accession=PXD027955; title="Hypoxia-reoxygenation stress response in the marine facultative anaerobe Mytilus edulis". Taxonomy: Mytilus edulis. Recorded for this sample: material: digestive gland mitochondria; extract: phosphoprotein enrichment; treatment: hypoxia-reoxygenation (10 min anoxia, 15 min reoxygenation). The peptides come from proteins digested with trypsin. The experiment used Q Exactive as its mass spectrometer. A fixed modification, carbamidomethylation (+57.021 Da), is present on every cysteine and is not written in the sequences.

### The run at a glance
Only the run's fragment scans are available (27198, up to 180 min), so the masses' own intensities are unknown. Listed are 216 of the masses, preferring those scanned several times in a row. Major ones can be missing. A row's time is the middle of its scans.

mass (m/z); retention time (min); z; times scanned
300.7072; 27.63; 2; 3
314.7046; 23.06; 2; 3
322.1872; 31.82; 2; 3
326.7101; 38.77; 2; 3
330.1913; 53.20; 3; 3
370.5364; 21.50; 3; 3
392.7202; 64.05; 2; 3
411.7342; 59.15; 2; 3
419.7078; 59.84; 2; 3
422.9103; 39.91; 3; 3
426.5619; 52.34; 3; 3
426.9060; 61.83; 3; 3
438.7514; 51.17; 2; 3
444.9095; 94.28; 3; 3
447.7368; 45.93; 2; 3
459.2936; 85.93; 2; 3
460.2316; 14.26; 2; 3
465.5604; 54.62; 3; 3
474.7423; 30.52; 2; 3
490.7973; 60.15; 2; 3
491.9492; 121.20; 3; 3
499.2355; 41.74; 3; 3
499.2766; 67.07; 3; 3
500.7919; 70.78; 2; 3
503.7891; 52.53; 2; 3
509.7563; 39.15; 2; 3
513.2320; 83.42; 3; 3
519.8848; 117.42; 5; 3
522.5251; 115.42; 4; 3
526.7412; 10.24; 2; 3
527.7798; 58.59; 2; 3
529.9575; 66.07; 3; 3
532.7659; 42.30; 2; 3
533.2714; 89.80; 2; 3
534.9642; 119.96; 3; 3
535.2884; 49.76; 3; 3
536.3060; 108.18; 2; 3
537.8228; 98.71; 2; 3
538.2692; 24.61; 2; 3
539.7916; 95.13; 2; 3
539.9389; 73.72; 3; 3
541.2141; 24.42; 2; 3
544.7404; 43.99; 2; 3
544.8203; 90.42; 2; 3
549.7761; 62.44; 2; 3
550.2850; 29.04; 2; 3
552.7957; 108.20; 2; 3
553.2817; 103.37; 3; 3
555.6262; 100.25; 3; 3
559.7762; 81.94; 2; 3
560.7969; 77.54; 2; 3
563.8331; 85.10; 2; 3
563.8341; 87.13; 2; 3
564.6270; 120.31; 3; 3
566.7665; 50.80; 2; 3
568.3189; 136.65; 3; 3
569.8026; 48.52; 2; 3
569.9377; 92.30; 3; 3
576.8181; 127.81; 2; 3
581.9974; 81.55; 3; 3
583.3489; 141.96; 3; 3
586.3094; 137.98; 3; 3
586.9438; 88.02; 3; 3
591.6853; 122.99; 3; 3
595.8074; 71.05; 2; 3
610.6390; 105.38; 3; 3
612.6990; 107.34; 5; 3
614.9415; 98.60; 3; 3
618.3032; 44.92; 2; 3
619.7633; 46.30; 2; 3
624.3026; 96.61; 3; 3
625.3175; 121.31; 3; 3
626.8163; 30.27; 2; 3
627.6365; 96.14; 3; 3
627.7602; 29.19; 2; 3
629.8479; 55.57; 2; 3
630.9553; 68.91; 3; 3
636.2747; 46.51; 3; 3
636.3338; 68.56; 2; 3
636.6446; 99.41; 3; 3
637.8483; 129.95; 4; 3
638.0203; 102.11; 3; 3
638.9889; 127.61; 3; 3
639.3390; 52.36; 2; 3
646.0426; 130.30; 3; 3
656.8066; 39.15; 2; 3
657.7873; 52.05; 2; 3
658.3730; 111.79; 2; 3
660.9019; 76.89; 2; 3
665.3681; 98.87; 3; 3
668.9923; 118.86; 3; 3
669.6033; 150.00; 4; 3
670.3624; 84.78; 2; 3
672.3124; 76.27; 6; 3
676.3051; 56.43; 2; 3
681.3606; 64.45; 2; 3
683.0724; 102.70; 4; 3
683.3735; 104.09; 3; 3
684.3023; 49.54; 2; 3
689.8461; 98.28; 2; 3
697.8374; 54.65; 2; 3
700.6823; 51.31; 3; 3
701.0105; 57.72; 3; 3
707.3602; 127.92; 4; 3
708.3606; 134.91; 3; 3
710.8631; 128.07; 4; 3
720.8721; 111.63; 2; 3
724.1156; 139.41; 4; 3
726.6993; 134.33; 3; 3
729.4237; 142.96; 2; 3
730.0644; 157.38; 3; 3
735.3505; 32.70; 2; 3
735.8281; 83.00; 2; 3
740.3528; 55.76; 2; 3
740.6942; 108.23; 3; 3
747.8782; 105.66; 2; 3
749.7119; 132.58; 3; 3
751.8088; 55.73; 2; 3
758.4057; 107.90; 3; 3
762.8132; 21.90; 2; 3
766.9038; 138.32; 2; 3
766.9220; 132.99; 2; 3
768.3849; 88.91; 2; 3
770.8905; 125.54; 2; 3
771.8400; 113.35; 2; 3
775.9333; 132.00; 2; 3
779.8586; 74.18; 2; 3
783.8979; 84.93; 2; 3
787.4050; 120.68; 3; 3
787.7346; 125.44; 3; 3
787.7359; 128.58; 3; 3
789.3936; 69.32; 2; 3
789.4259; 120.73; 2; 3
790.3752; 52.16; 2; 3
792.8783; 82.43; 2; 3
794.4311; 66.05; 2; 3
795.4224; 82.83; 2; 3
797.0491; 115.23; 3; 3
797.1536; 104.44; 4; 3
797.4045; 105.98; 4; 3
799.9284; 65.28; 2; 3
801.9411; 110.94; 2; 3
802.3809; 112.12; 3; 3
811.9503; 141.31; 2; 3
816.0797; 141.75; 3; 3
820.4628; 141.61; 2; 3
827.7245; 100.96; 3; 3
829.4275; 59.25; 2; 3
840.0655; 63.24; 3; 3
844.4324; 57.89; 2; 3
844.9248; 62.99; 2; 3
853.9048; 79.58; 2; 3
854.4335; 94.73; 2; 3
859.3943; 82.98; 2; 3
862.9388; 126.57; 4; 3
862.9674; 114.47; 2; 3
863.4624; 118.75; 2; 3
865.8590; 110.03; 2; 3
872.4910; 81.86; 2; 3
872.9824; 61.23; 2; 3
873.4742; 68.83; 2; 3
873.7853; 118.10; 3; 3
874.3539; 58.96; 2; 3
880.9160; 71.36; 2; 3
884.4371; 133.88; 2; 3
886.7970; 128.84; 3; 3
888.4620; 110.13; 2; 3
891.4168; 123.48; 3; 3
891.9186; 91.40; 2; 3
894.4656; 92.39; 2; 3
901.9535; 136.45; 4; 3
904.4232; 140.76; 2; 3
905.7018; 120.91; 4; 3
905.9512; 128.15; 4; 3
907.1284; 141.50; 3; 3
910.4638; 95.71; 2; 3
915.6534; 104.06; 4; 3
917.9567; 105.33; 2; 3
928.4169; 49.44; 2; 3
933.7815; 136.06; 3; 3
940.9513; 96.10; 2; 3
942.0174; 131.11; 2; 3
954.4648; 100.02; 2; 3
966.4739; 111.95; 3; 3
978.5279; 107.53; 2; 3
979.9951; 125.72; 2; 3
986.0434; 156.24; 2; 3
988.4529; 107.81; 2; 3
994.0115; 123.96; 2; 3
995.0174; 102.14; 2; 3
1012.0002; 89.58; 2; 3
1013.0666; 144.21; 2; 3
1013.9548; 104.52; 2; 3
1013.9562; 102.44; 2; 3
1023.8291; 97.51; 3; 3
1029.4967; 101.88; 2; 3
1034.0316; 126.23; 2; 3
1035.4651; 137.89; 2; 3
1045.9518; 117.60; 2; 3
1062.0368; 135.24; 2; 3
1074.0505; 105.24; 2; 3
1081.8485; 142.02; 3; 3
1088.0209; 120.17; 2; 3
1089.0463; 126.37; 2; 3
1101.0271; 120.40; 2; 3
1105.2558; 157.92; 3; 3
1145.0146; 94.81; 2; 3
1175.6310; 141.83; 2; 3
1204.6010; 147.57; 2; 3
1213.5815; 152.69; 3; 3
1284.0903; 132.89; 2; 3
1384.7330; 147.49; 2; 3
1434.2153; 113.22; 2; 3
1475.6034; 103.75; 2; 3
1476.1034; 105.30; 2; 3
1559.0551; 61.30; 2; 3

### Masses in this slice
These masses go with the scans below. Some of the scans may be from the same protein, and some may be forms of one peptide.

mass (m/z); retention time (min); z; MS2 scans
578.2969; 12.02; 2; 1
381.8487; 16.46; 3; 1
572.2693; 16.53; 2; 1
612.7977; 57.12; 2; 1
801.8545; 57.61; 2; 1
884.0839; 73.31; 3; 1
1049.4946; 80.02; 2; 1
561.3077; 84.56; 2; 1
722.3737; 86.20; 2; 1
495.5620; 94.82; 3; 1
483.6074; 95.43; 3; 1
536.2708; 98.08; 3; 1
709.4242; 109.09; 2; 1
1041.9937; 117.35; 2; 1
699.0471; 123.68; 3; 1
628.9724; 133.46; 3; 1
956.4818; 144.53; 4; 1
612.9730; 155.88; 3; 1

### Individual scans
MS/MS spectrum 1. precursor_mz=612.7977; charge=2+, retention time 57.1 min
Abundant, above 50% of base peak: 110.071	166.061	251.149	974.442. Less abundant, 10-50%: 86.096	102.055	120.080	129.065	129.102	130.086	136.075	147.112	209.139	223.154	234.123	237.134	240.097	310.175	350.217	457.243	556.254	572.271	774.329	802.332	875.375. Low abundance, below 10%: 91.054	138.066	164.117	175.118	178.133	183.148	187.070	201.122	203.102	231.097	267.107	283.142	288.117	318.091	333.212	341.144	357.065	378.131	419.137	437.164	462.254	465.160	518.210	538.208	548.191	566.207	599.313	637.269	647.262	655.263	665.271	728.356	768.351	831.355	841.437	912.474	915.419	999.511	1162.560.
Ion assignments: 147.11 is y1, 310.18 is y2, 457.24 is y3, 572.27 is y4, 774.33 is y6, 875.38 is y7, 974.44 is y8, 556.25 is y9++, 251.15 is b2, 350.22 is b3, 768.35 is b7, 915.42 is b8, 129.10 is y1-H2O, 130.09 is y1-NH3, 223.15 is a2, 201.12 is internal VT, 209.14 is internal HV-CO, 237.13 is internal HV, 318.09 is internal SDD, 378.13 is internal DDF, 419.14 is internal TSDD, 465.16 is internal SDDF, 86.10 is Imm-L/I, 110.07 is Imm-H, 120.08 is Imm-F, 136.08 is Imm-Y
Putative peptide: IHVTSDDFYK
Assignment confidence: high
Likely also present: EQTEGEYSALEHESVK (3+), giving 333.21 is y3, 462.25 is y4, 599.31 is y5, 728.36 is y6, 841.44 is y7, 912.47 is y8, 999.51 is y9

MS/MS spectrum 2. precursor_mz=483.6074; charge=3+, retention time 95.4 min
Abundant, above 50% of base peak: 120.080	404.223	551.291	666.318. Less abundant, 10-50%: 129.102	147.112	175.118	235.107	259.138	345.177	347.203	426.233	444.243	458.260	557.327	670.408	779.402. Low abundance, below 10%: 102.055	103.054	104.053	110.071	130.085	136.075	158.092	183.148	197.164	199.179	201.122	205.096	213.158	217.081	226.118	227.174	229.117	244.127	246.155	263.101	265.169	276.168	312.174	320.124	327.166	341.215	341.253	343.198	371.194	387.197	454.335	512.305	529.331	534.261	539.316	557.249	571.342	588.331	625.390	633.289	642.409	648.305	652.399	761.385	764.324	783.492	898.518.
Ion assignments: 175.12 is y1, 276.17 is y2, 347.20 is y3, 404.22 is y4, 551.29 is y5, 666.32 is y6, 779.40 is y7, 217.08 is b2, 345.18 is b3, 444.24 is b4, 557.33 is b5, 670.41 is b6, 783.49 is b7, 898.52 is b8, 158.09 is y1-NH3, 259.14 is y2-NH3, 387.20 is y4-NH3, 534.26 is y5-NH3, 648.31 is y6-H2O, 761.39 is y7-H2O, 327.17 is b3-H2O, 426.23 is b4-H2O, 539.32 is b5-H2O, 652.40 is b6-H2O, 529.33 is a5, 199.18 is internal IL-CO, 201.12 is internal LD-CO, 205.10 is internal FG, 213.16 is internal VI, 227.17 is internal IL, 229.12 is internal LD, 235.11 is internal DF-CO, 244.13 is internal DK, 263.10 is internal DF, 320.12 is internal DFG, 341.25 is internal KVI, 343.20 is internal DKV, 454.34 is internal KVIL, 120.08 is Imm-F
Putative peptide: TDKVILLDFGATR
Assignment confidence: high

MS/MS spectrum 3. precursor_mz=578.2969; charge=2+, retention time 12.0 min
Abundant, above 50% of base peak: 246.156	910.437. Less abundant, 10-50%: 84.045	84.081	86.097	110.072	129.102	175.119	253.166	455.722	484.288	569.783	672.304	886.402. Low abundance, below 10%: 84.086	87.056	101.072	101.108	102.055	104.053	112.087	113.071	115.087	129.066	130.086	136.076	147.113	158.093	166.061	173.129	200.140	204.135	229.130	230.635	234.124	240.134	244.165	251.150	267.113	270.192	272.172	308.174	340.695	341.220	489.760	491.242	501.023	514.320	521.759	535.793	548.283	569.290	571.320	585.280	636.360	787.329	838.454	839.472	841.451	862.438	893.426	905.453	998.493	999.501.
Ion assignments: 175.12 is y1, 246.16 is y2, 585.28 is y5, 672.30 is y6, 787.33 is y7, 886.40 is y8, 521.76 is y9++, 270.19 is b2, 484.29 is b4, 571.32 is b5, 910.44 is b8, 455.72 is b8++, 491.24 is b9++, 158.09 is y1-NH3, 229.13 is y2-NH3, 253.17 is b2-NH3, 569.29 is prec-H2O++, 569.78 is prec-NH3++, 86.10 is Imm-L/I, 110.07 is Imm-H, 112.09 is Imm-R-NH3
Putative peptide: IRVDSHSDAR
Assignment confidence: high

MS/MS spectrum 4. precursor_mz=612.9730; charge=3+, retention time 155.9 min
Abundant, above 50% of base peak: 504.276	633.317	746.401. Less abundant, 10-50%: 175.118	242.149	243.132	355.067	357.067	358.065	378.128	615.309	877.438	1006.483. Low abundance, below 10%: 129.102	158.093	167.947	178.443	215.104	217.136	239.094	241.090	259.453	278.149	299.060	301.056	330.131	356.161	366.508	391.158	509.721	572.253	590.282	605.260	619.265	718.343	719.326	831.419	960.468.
Ion assignments: 175.12 is y1, 504.28 is y4, 633.32 is y5, 746.40 is y6, 877.44 is y7, 1006.48 is y8, 242.15 is b2, 619.27 is b5, 718.34 is b6, 831.42 is b7, 960.47 is b8, 158.09 is y1-NH3, 615.31 is y5-H2O, 243.13 is internal LE, 330.13 is internal DDV, 378.13 is internal FDD, 391.16 is internal QFD
Putative peptide: LQFDDVLEMLESLER
Assignment confidence: high

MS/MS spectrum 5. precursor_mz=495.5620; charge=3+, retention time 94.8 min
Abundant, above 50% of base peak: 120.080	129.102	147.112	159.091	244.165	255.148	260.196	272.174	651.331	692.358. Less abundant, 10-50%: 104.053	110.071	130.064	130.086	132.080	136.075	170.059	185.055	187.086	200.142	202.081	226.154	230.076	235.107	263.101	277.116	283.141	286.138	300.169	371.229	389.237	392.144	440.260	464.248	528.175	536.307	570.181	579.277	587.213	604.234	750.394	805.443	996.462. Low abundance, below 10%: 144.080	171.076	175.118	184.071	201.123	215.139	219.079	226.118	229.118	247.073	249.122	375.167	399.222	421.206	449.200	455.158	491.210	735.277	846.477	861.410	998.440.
Ion assignments: 147.11 is y1, 260.20 is y2, 389.24 is y3, 536.31 is y4, 651.33 is y5, 750.39 is y6, 996.46 is y8, 230.08 is b2, 604.23 is b5, 735.28 is b6, 129.10 is y1-H2O, 130.09 is y1-NH3, 371.23 is y3-H2O, 587.21 is b5-NH3, 202.08 is a2, 375.17 is internal DMK, 392.14 is internal DFE, 491.21 is internal VDFE, 104.05 is Imm-M, 120.08 is Imm-F
Putative peptide: NDMKDMVDFEIK
Assignment confidence: high

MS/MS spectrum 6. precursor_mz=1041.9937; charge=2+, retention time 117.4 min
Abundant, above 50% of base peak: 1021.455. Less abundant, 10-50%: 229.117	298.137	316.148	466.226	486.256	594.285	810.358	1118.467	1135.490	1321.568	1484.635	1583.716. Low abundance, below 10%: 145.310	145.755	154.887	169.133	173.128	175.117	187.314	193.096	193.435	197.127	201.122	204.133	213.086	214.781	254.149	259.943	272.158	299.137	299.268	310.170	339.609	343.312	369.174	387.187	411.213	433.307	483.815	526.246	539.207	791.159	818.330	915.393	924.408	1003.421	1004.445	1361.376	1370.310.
Ion assignments: 204.13 is y2, 466.23 is y4, 594.29 is y5, 810.36 is y7, 924.41 is y8, 1021.46 is y9, 1135.49 is y10, 1321.57 is y11, 1484.64 is y12, 1583.72 is y13, 229.12 is b2, 316.15 is b3, 1118.47 is y10-NH3, 298.14 is b3-H2O, 201.12 is a2, 254.15 is internal SLA-H2O, 272.16 is internal SLA, 387.19 is internal DSLA
Putative peptide: LDSLAVYWNPNSEQFDGK
Assignment confidence: high

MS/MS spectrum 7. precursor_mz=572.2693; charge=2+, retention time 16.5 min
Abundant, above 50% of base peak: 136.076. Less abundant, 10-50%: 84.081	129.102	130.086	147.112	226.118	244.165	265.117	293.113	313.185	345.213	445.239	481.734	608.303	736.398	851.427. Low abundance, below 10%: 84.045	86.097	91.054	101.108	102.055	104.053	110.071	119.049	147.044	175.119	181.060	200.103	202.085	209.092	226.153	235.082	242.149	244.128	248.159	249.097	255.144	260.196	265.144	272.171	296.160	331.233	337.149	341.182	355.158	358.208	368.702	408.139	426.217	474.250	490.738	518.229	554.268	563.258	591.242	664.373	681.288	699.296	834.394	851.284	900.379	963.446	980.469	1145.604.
Ion assignments: 147.11 is y1, 244.17 is y2, 358.21 is y3, 445.24 is y4, 608.30 is y5, 736.40 is y6, 368.70 is y6++, 851.43 is y7, 426.22 is y7++, 980.47 is y8, 490.74 is y8++, 293.11 is b2, 408.14 is b3, 699.30 is b5, 900.38 is b7, 129.10 is y1-H2O, 130.09 is y1-NH3, 226.15 is y2-H2O, 341.18 is y3-NH3, 834.39 is y7-NH3, 963.45 is y8-NH3, 481.73 is y8-H2O++, 518.23 is b4-H2O, 681.29 is b5-H2O, 265.12 is a2, 563.26 is prec-H2O++, 244.13 is internal DK, 84.05 is Imm-E-H2O, 84.08 is Imm-K-NH3, 101.11 is Imm-K, 102.06 is Imm-E, 136.08 is Imm-Y
Putative peptide: YEDKYSNPK
Assignment confidence: high

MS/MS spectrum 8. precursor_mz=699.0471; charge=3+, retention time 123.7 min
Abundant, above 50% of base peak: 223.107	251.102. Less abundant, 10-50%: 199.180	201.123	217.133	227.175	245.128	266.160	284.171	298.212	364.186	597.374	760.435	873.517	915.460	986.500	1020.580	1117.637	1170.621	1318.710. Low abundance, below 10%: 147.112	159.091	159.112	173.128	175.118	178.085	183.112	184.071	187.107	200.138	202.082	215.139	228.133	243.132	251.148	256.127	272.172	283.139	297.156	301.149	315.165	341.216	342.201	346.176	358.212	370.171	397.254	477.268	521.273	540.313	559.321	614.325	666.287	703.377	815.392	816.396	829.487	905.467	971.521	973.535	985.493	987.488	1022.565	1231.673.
Ion assignments: 147.11 is y1, 284.17 is y2, 397.25 is y3, 597.37 is y5, 760.44 is y6, 873.52 is y7, 1020.58 is y8, 1117.64 is y9, 559.32 is y9++, 1231.67 is y10, 1318.71 is y11, 251.10 is b2, 364.19 is b3, 477.27 is b4, 266.16 is y2-H2O, 346.18 is b3-H2O, 223.11 is a2, 159.11 is internal SV-CO, 173.13 is internal SI-CO, 183.11 is internal SI-H2O, 184.07 is internal NS-H2O, 187.11 is internal SV, 199.18 is internal LI-CO, 200.14 is internal IN-CO, 201.12 is internal SI, 202.08 is internal NS, 217.13 is internal PF-CO, 227.18 is internal LI, 228.13 is internal IN, 245.13 is internal PF, 251.15 is internal IH, 283.14 is internal NSV-H2O, 297.16 is internal INS-H2O, 301.15 is internal NSV, 315.17 is internal INS, 341.22 is internal LIN, 358.21 is internal PFI, 521.27 is internal PFIY
Putative peptide: SYLINSVSNPFIYSIIHK
Assignment confidence: high

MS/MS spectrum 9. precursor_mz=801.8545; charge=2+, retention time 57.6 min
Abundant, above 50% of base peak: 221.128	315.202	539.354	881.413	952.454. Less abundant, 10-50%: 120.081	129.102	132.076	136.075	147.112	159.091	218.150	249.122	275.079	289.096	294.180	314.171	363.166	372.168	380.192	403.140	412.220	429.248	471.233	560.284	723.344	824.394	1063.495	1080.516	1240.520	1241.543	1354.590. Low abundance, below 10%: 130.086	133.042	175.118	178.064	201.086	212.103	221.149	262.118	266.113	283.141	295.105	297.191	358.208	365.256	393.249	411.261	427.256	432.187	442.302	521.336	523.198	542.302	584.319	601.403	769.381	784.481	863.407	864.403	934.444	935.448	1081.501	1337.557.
Ion assignments: 147.11 is y1, 218.15 is y2, 315.20 is y3, 429.25 is y4, 560.28 is y5, 723.34 is y6, 824.39 is y7, 881.41 is y8, 952.45 is y9, 1080.52 is y10, 1354.59 is y12, 249.12 is b2, 363.17 is b3, 523.20 is b4, 129.10 is y1-H2O, 130.09 is y1-NH3, 297.19 is y3-H2O, 412.22 is y4-NH3, 863.41 is y8-H2O, 864.40 is y8-NH3, 934.44 is y9-H2O, 1063.50 is y10-NH3, 1337.56 is y12-NH3, 221.13 is a2, 212.10 is internal NP, 262.12 is internal FN, 275.08 is internal NC, 283.14 is internal NPA, 289.10 is internal CQ, 403.14 is internal NCQ, 120.08 is Imm-F, 133.04 is Imm-C(cam), 136.08 is Imm-Y, 935.45 is y9-H2O isotope
Putative peptide: TFNCQAGTYMNPAK
Assignment confidence: high

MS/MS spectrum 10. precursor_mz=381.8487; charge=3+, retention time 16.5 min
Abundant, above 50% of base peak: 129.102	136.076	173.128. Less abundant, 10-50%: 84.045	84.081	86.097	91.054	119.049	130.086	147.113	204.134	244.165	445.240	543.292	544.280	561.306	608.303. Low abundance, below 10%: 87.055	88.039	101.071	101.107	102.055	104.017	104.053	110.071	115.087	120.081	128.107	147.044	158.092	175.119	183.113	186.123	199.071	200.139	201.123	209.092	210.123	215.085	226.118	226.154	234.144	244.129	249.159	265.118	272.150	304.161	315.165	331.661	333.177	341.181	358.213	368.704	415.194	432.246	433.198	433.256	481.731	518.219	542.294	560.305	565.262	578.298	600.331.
The same neutral mass as scan 7, in a different charge state and at about the same time. Shared peaks include that scan's y1, y2, y4, y5 and y6++.
Ion assignments: 147.11 is y1, 244.17 is y2, 445.24 is y4, 608.30 is y5, 368.70 is y6++, 129.10 is y1-H2O, 130.09 is y1-NH3, 226.15 is y2-H2O, 341.18 is y3-NH3, 481.73 is y8-H2O++, 518.22 is b4-H2O, 265.12 is a2, 84.05 is Imm-E-H2O, 84.08 is Imm-K-NH3, 87.06 is Imm-N, 88.04 is Imm-D, 101.11 is Imm-K, 102.06 is Imm-E, 136.08 is Imm-Y
Putative peptide: YEDKYSNPK
Assignment confidence: high

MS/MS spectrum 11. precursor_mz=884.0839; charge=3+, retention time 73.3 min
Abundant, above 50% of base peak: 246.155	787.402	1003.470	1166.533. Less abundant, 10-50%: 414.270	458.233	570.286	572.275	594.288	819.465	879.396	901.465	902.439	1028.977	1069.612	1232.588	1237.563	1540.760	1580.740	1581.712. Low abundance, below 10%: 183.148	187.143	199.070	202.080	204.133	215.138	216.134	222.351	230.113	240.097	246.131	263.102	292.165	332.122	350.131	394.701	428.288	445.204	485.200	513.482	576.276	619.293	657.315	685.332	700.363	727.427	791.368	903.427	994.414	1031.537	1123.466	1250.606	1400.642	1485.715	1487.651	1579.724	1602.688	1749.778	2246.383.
Ion assignments: 246.16 is y2, 458.23 is y4, 572.28 is y5, 700.36 is y6, 787.40 is y7, 902.44 is y8, 1003.47 is y9, 1166.53 is y10, 1237.56 is y11, 619.29 is y11++, 1400.64 is y12, 1487.65 is y13, 1602.69 is y14, 1749.78 is y15, 1028.98 is y18++, 292.17 is b2, 594.29 is b5, 394.70 is b7++, 901.47 is b8, 1250.61 is b11, 576.28 is b5-H2O, 1031.54 is b9-NH3, 1232.59 is b11-H2O, 202.08 is internal NS, 216.13 is internal SK, 263.10 is internal FD, 332.12 is internal FDS-H2O, 350.13 is internal FDS, 445.20 is internal DSKN, 485.20 is internal SYAY, 570.29 is internal PPIFD
Putative peptide: KYTNSPPIFDSYAYTDSKNPDAR
Assignment confidence: high

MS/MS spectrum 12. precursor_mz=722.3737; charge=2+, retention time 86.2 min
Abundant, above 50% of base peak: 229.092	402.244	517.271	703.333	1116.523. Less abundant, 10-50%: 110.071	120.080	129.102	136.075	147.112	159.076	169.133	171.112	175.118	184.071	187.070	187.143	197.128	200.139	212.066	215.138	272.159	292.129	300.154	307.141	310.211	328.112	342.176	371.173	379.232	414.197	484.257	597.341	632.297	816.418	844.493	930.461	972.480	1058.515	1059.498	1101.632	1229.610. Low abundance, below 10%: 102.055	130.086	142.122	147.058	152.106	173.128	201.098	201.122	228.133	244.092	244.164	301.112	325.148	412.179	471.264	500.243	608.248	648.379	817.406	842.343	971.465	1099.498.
Ion assignments: 175.12 is y1, 402.24 is y4, 517.27 is y5, 632.30 is y6, 703.33 is y7, 816.42 is y8, 930.46 is y9, 1059.50 is y10, 1116.52 is y11, 1229.61 is y12, 215.14 is b2, 500.24 is y5-NH3, 1099.50 is y11-NH3, 197.13 is b2-H2O, 310.21 is b3-H2O, 187.14 is a2, 159.08 is internal GE-CO, 171.11 is internal LG, 187.07 is internal GE, 200.14 is internal NI-CO, 228.13 is internal NI, 244.09 is internal EN, 272.16 is internal TLG, 300.15 is internal LGE, 301.11 is internal GEN, 414.20 is internal LGEN, 102.06 is Imm-E
Putative peptide: LTLGENIADN(+0.98)GGIR
Assignment confidence: high

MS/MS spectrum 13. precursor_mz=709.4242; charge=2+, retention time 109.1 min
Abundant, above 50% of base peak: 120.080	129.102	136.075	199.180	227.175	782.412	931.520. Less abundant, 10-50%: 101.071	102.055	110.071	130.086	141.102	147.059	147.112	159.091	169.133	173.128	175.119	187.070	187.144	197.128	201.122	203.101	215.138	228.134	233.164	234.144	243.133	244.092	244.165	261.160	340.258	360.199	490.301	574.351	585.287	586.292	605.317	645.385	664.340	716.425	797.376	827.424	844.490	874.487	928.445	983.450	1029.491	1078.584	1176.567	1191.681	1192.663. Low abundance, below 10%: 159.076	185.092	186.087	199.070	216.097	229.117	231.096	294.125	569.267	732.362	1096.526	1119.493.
Ion assignments: 147.11 is y1, 234.14 is y2, 645.39 is y6, 716.43 is y7, 931.52 is y9, 1078.58 is y10, 227.18 is b2, 340.26 is b3, 844.49 is b8, 129.10 is y1-H2O, 130.09 is y1-NH3, 199.18 is a2, 101.07 is Imm-Q, 120.08 is Imm-F
Putative peptide: IILFSQAANIISK
Assignment confidence: high

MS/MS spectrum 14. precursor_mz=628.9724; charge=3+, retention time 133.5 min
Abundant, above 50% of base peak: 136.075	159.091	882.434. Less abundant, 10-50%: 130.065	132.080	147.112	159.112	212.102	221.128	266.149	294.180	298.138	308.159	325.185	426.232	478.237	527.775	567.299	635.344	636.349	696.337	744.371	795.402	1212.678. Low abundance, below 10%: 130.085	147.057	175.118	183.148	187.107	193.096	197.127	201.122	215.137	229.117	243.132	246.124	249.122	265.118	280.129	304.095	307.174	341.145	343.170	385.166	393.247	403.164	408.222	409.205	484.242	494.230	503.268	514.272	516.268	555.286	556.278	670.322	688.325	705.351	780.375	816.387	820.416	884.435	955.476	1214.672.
Ion assignments: no ion series assigned
Putative peptide: not identified

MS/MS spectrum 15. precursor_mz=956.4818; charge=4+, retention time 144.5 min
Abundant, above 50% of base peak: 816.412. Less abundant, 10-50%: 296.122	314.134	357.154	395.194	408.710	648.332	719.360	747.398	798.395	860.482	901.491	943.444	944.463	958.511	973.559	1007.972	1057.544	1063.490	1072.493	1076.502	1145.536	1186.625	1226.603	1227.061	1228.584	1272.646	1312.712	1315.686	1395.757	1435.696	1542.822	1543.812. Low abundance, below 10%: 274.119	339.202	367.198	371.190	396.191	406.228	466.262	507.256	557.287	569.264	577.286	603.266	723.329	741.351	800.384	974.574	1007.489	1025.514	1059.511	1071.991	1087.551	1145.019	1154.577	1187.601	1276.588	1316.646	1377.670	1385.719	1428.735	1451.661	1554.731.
Ion assignments: 719.36 is y5, 816.41 is y6, 408.71 is y6++, 944.46 is y7, 1057.54 is y8, 1395.76 is y12, 1542.82 is y13, 274.12 is b2, 569.26 is b5, 741.35 is b7, 1025.51 is b10, 1316.65 is y22-NH3++, 357.15 is b3-H2O, 1007.49 is b10-H2O, 1154.58 is b11-H2O, 339.20 is internal LQP, 367.20 is internal TPPA, 466.26 is internal PPATV, 1543.81 is y13 isotope
Putative peptide: WSTPPATVNAFYDPQTNQIM(+15.99)FPAGILQPPFYHR at M+2
Assignment confidence: medium
Lower-ranked matches: WSTPPATVNAFYDPQTN(+0.98)QIM(+15.99)FPAGILQPPFYHR at M+1 - very low
A deamidated peptide is hard to tell from a heavier isotope of the unmodified one.

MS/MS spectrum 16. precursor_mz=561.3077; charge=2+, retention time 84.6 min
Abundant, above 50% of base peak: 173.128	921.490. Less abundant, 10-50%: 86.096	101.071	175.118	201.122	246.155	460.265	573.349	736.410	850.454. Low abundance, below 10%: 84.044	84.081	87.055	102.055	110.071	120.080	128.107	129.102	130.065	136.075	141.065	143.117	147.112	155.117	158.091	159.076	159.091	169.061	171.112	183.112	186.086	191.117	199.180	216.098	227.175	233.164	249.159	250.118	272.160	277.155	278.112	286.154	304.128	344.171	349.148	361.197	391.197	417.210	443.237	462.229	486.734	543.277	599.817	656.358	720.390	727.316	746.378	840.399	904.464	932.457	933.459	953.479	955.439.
Ion assignments: 175.12 is y1, 361.20 is y2, 460.27 is y3, 573.35 is y4, 736.41 is y5, 850.45 is y6, 921.49 is y7, 201.12 is b2, 272.16 is b3, 158.09 is y1-NH3, 344.17 is y2-NH3, 443.24 is y3-NH3, 904.46 is y7-NH3, 183.11 is b2-H2O, 173.13 is a2, 143.12 is internal VA-CO, 171.11 is internal VA, 186.09 is internal AN, 249.16 is internal YI-CO, 250.12 is internal NY-CO, 277.16 is internal YI, 278.11 is internal NY, 286.15 is internal VW, 349.15 is internal ANY, 391.20 is internal NYI, 462.23 is internal ANYI, 86.10 is Imm-L/I, 87.06 is Imm-N, 136.08 is Imm-Y, 159.09 is Imm-W
Putative peptide: TVANYIVWR
Assignment confidence: high

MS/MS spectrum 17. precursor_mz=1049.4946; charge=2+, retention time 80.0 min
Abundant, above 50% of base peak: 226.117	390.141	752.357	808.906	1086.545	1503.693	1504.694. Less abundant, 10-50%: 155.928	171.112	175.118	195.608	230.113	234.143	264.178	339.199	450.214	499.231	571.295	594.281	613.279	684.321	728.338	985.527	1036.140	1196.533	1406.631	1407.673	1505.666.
Ion assignments: 234.14 is y2, 450.21 is y4, 613.28 is y5, 684.32 is y6, 1196.53 is y10, 1406.63 is y12, 1503.69 is y13, 752.36 is y13++, 594.28 is b5, 1504.69 is y13 isotope
Putative peptide: KYTNSPPIFDSYAYTDSK at M+1
Assignment confidence: fairly high

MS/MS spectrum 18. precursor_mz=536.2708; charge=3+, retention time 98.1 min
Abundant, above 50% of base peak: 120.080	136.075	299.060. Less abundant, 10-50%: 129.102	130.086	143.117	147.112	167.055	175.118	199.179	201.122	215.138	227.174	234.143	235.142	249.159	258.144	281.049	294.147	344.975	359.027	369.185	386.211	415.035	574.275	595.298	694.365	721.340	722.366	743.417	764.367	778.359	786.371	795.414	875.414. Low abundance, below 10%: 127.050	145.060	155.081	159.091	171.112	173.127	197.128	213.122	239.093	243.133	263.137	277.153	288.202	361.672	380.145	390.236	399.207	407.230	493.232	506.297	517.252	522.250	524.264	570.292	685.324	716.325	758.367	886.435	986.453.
Ion assignments: 175.12 is y1, 386.21 is y3, 517.25 is y4, 574.28 is y5, 721.34 is y6, 778.36 is y7, 875.41 is y8, 227.17 is b2, 390.24 is b3, 369.19 is y3-NH3, 986.45 is y9-NH3, 199.18 is a2, 120.08 is Imm-F, 136.08 is Imm-Y
Putative peptide: ILYVDQPGFGMPNR
Assignment confidence: high
Likely also present: YLTVAAMFR (2+), giving 277.15 is b2, 524.26 is y4, 595.30 is y5, 694.37 is y6, 795.41 is y7

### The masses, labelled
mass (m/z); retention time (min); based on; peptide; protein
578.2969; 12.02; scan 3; IRVDSHSDAR; MMEL1 (A0A8S3R7I6)
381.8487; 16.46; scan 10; YEDKYSNPK; VPS13A_C (A0A8S3ST88)
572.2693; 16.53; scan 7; YEDKYSNPK; VPS13A_C (A0A8S3ST88)
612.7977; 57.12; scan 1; IHVTSDDFYK; MMEL1 (A0A8S3R7I6)
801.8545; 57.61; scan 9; TFNCQAGTYMNPAK; MMEL1 (A0A8S3R7I6)
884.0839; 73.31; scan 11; KYTNSPPIFDSYAYTDSKNPDAR; MMEL1 (A0A8S3R7I6)
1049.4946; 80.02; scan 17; KYTNSPPIFDSYAYTDSK at M+1; MMEL1 (A0A8S3R7I6)
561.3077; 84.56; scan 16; TVANYIVWR; MMEL1 (A0A8S3R7I6)
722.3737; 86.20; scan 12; LTLGENIADN(+0.98)GGIR; MMEL1 (A0A8S3R7I6)
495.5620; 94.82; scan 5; NDMKDMVDFEIK; MMEL1 (A0A8S3R7I6)
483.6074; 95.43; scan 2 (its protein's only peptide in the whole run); TDKVILLDFGATR; ADCK (A0A8S3T782) (rests on one peptide)
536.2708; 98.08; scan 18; ILYVDQPGFGMPNR; MMEL1 (A0A8S3R7I6)
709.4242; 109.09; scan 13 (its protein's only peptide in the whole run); IILFSQAANIISK; von Willebrand factor A domain-containing protein 5A (A0A8S3VFU5) (rests on one peptide)
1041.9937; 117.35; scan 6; LDSLAVYWNPNSEQFDGK; VPS13A_C (A0A8S3ST88)
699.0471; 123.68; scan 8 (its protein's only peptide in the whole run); SYLINSVSNPFIYSIIHK; G-protein coupled receptors family 1 profile domain-containing protein (A0A8S3QZ07) (rests on one peptide)
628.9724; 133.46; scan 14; unknown; -
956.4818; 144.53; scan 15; WSTPPATVNAFYDPQTNQIM(+15.99)FPAGILQPPFYHR at M+2 (uncertain); MMEL1 (A0A8S3R7I6)
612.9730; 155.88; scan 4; LQFDDVLEMLESLER; VPS13A_C (A0A8S3ST88)

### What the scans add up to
- Scans 1, 3, 5, 9, 11, 12, 15, 16, 17 and 18: 10 peptides of MMEL1 (MEDL_17309, A0A8S3R7I6). These scans cover residues 228-264, 299-310, 390-398, 523-532, 558-590, 665-678, 732-741 and 757-770 of its 776 residues.
- Scans 4, 6, 7 and 10: 3 peptides of VPS13A_C (MEDL_35126, A0A8S3ST88). These scans cover residues 198-206, 245-262 and 329-343 of its 427 residues.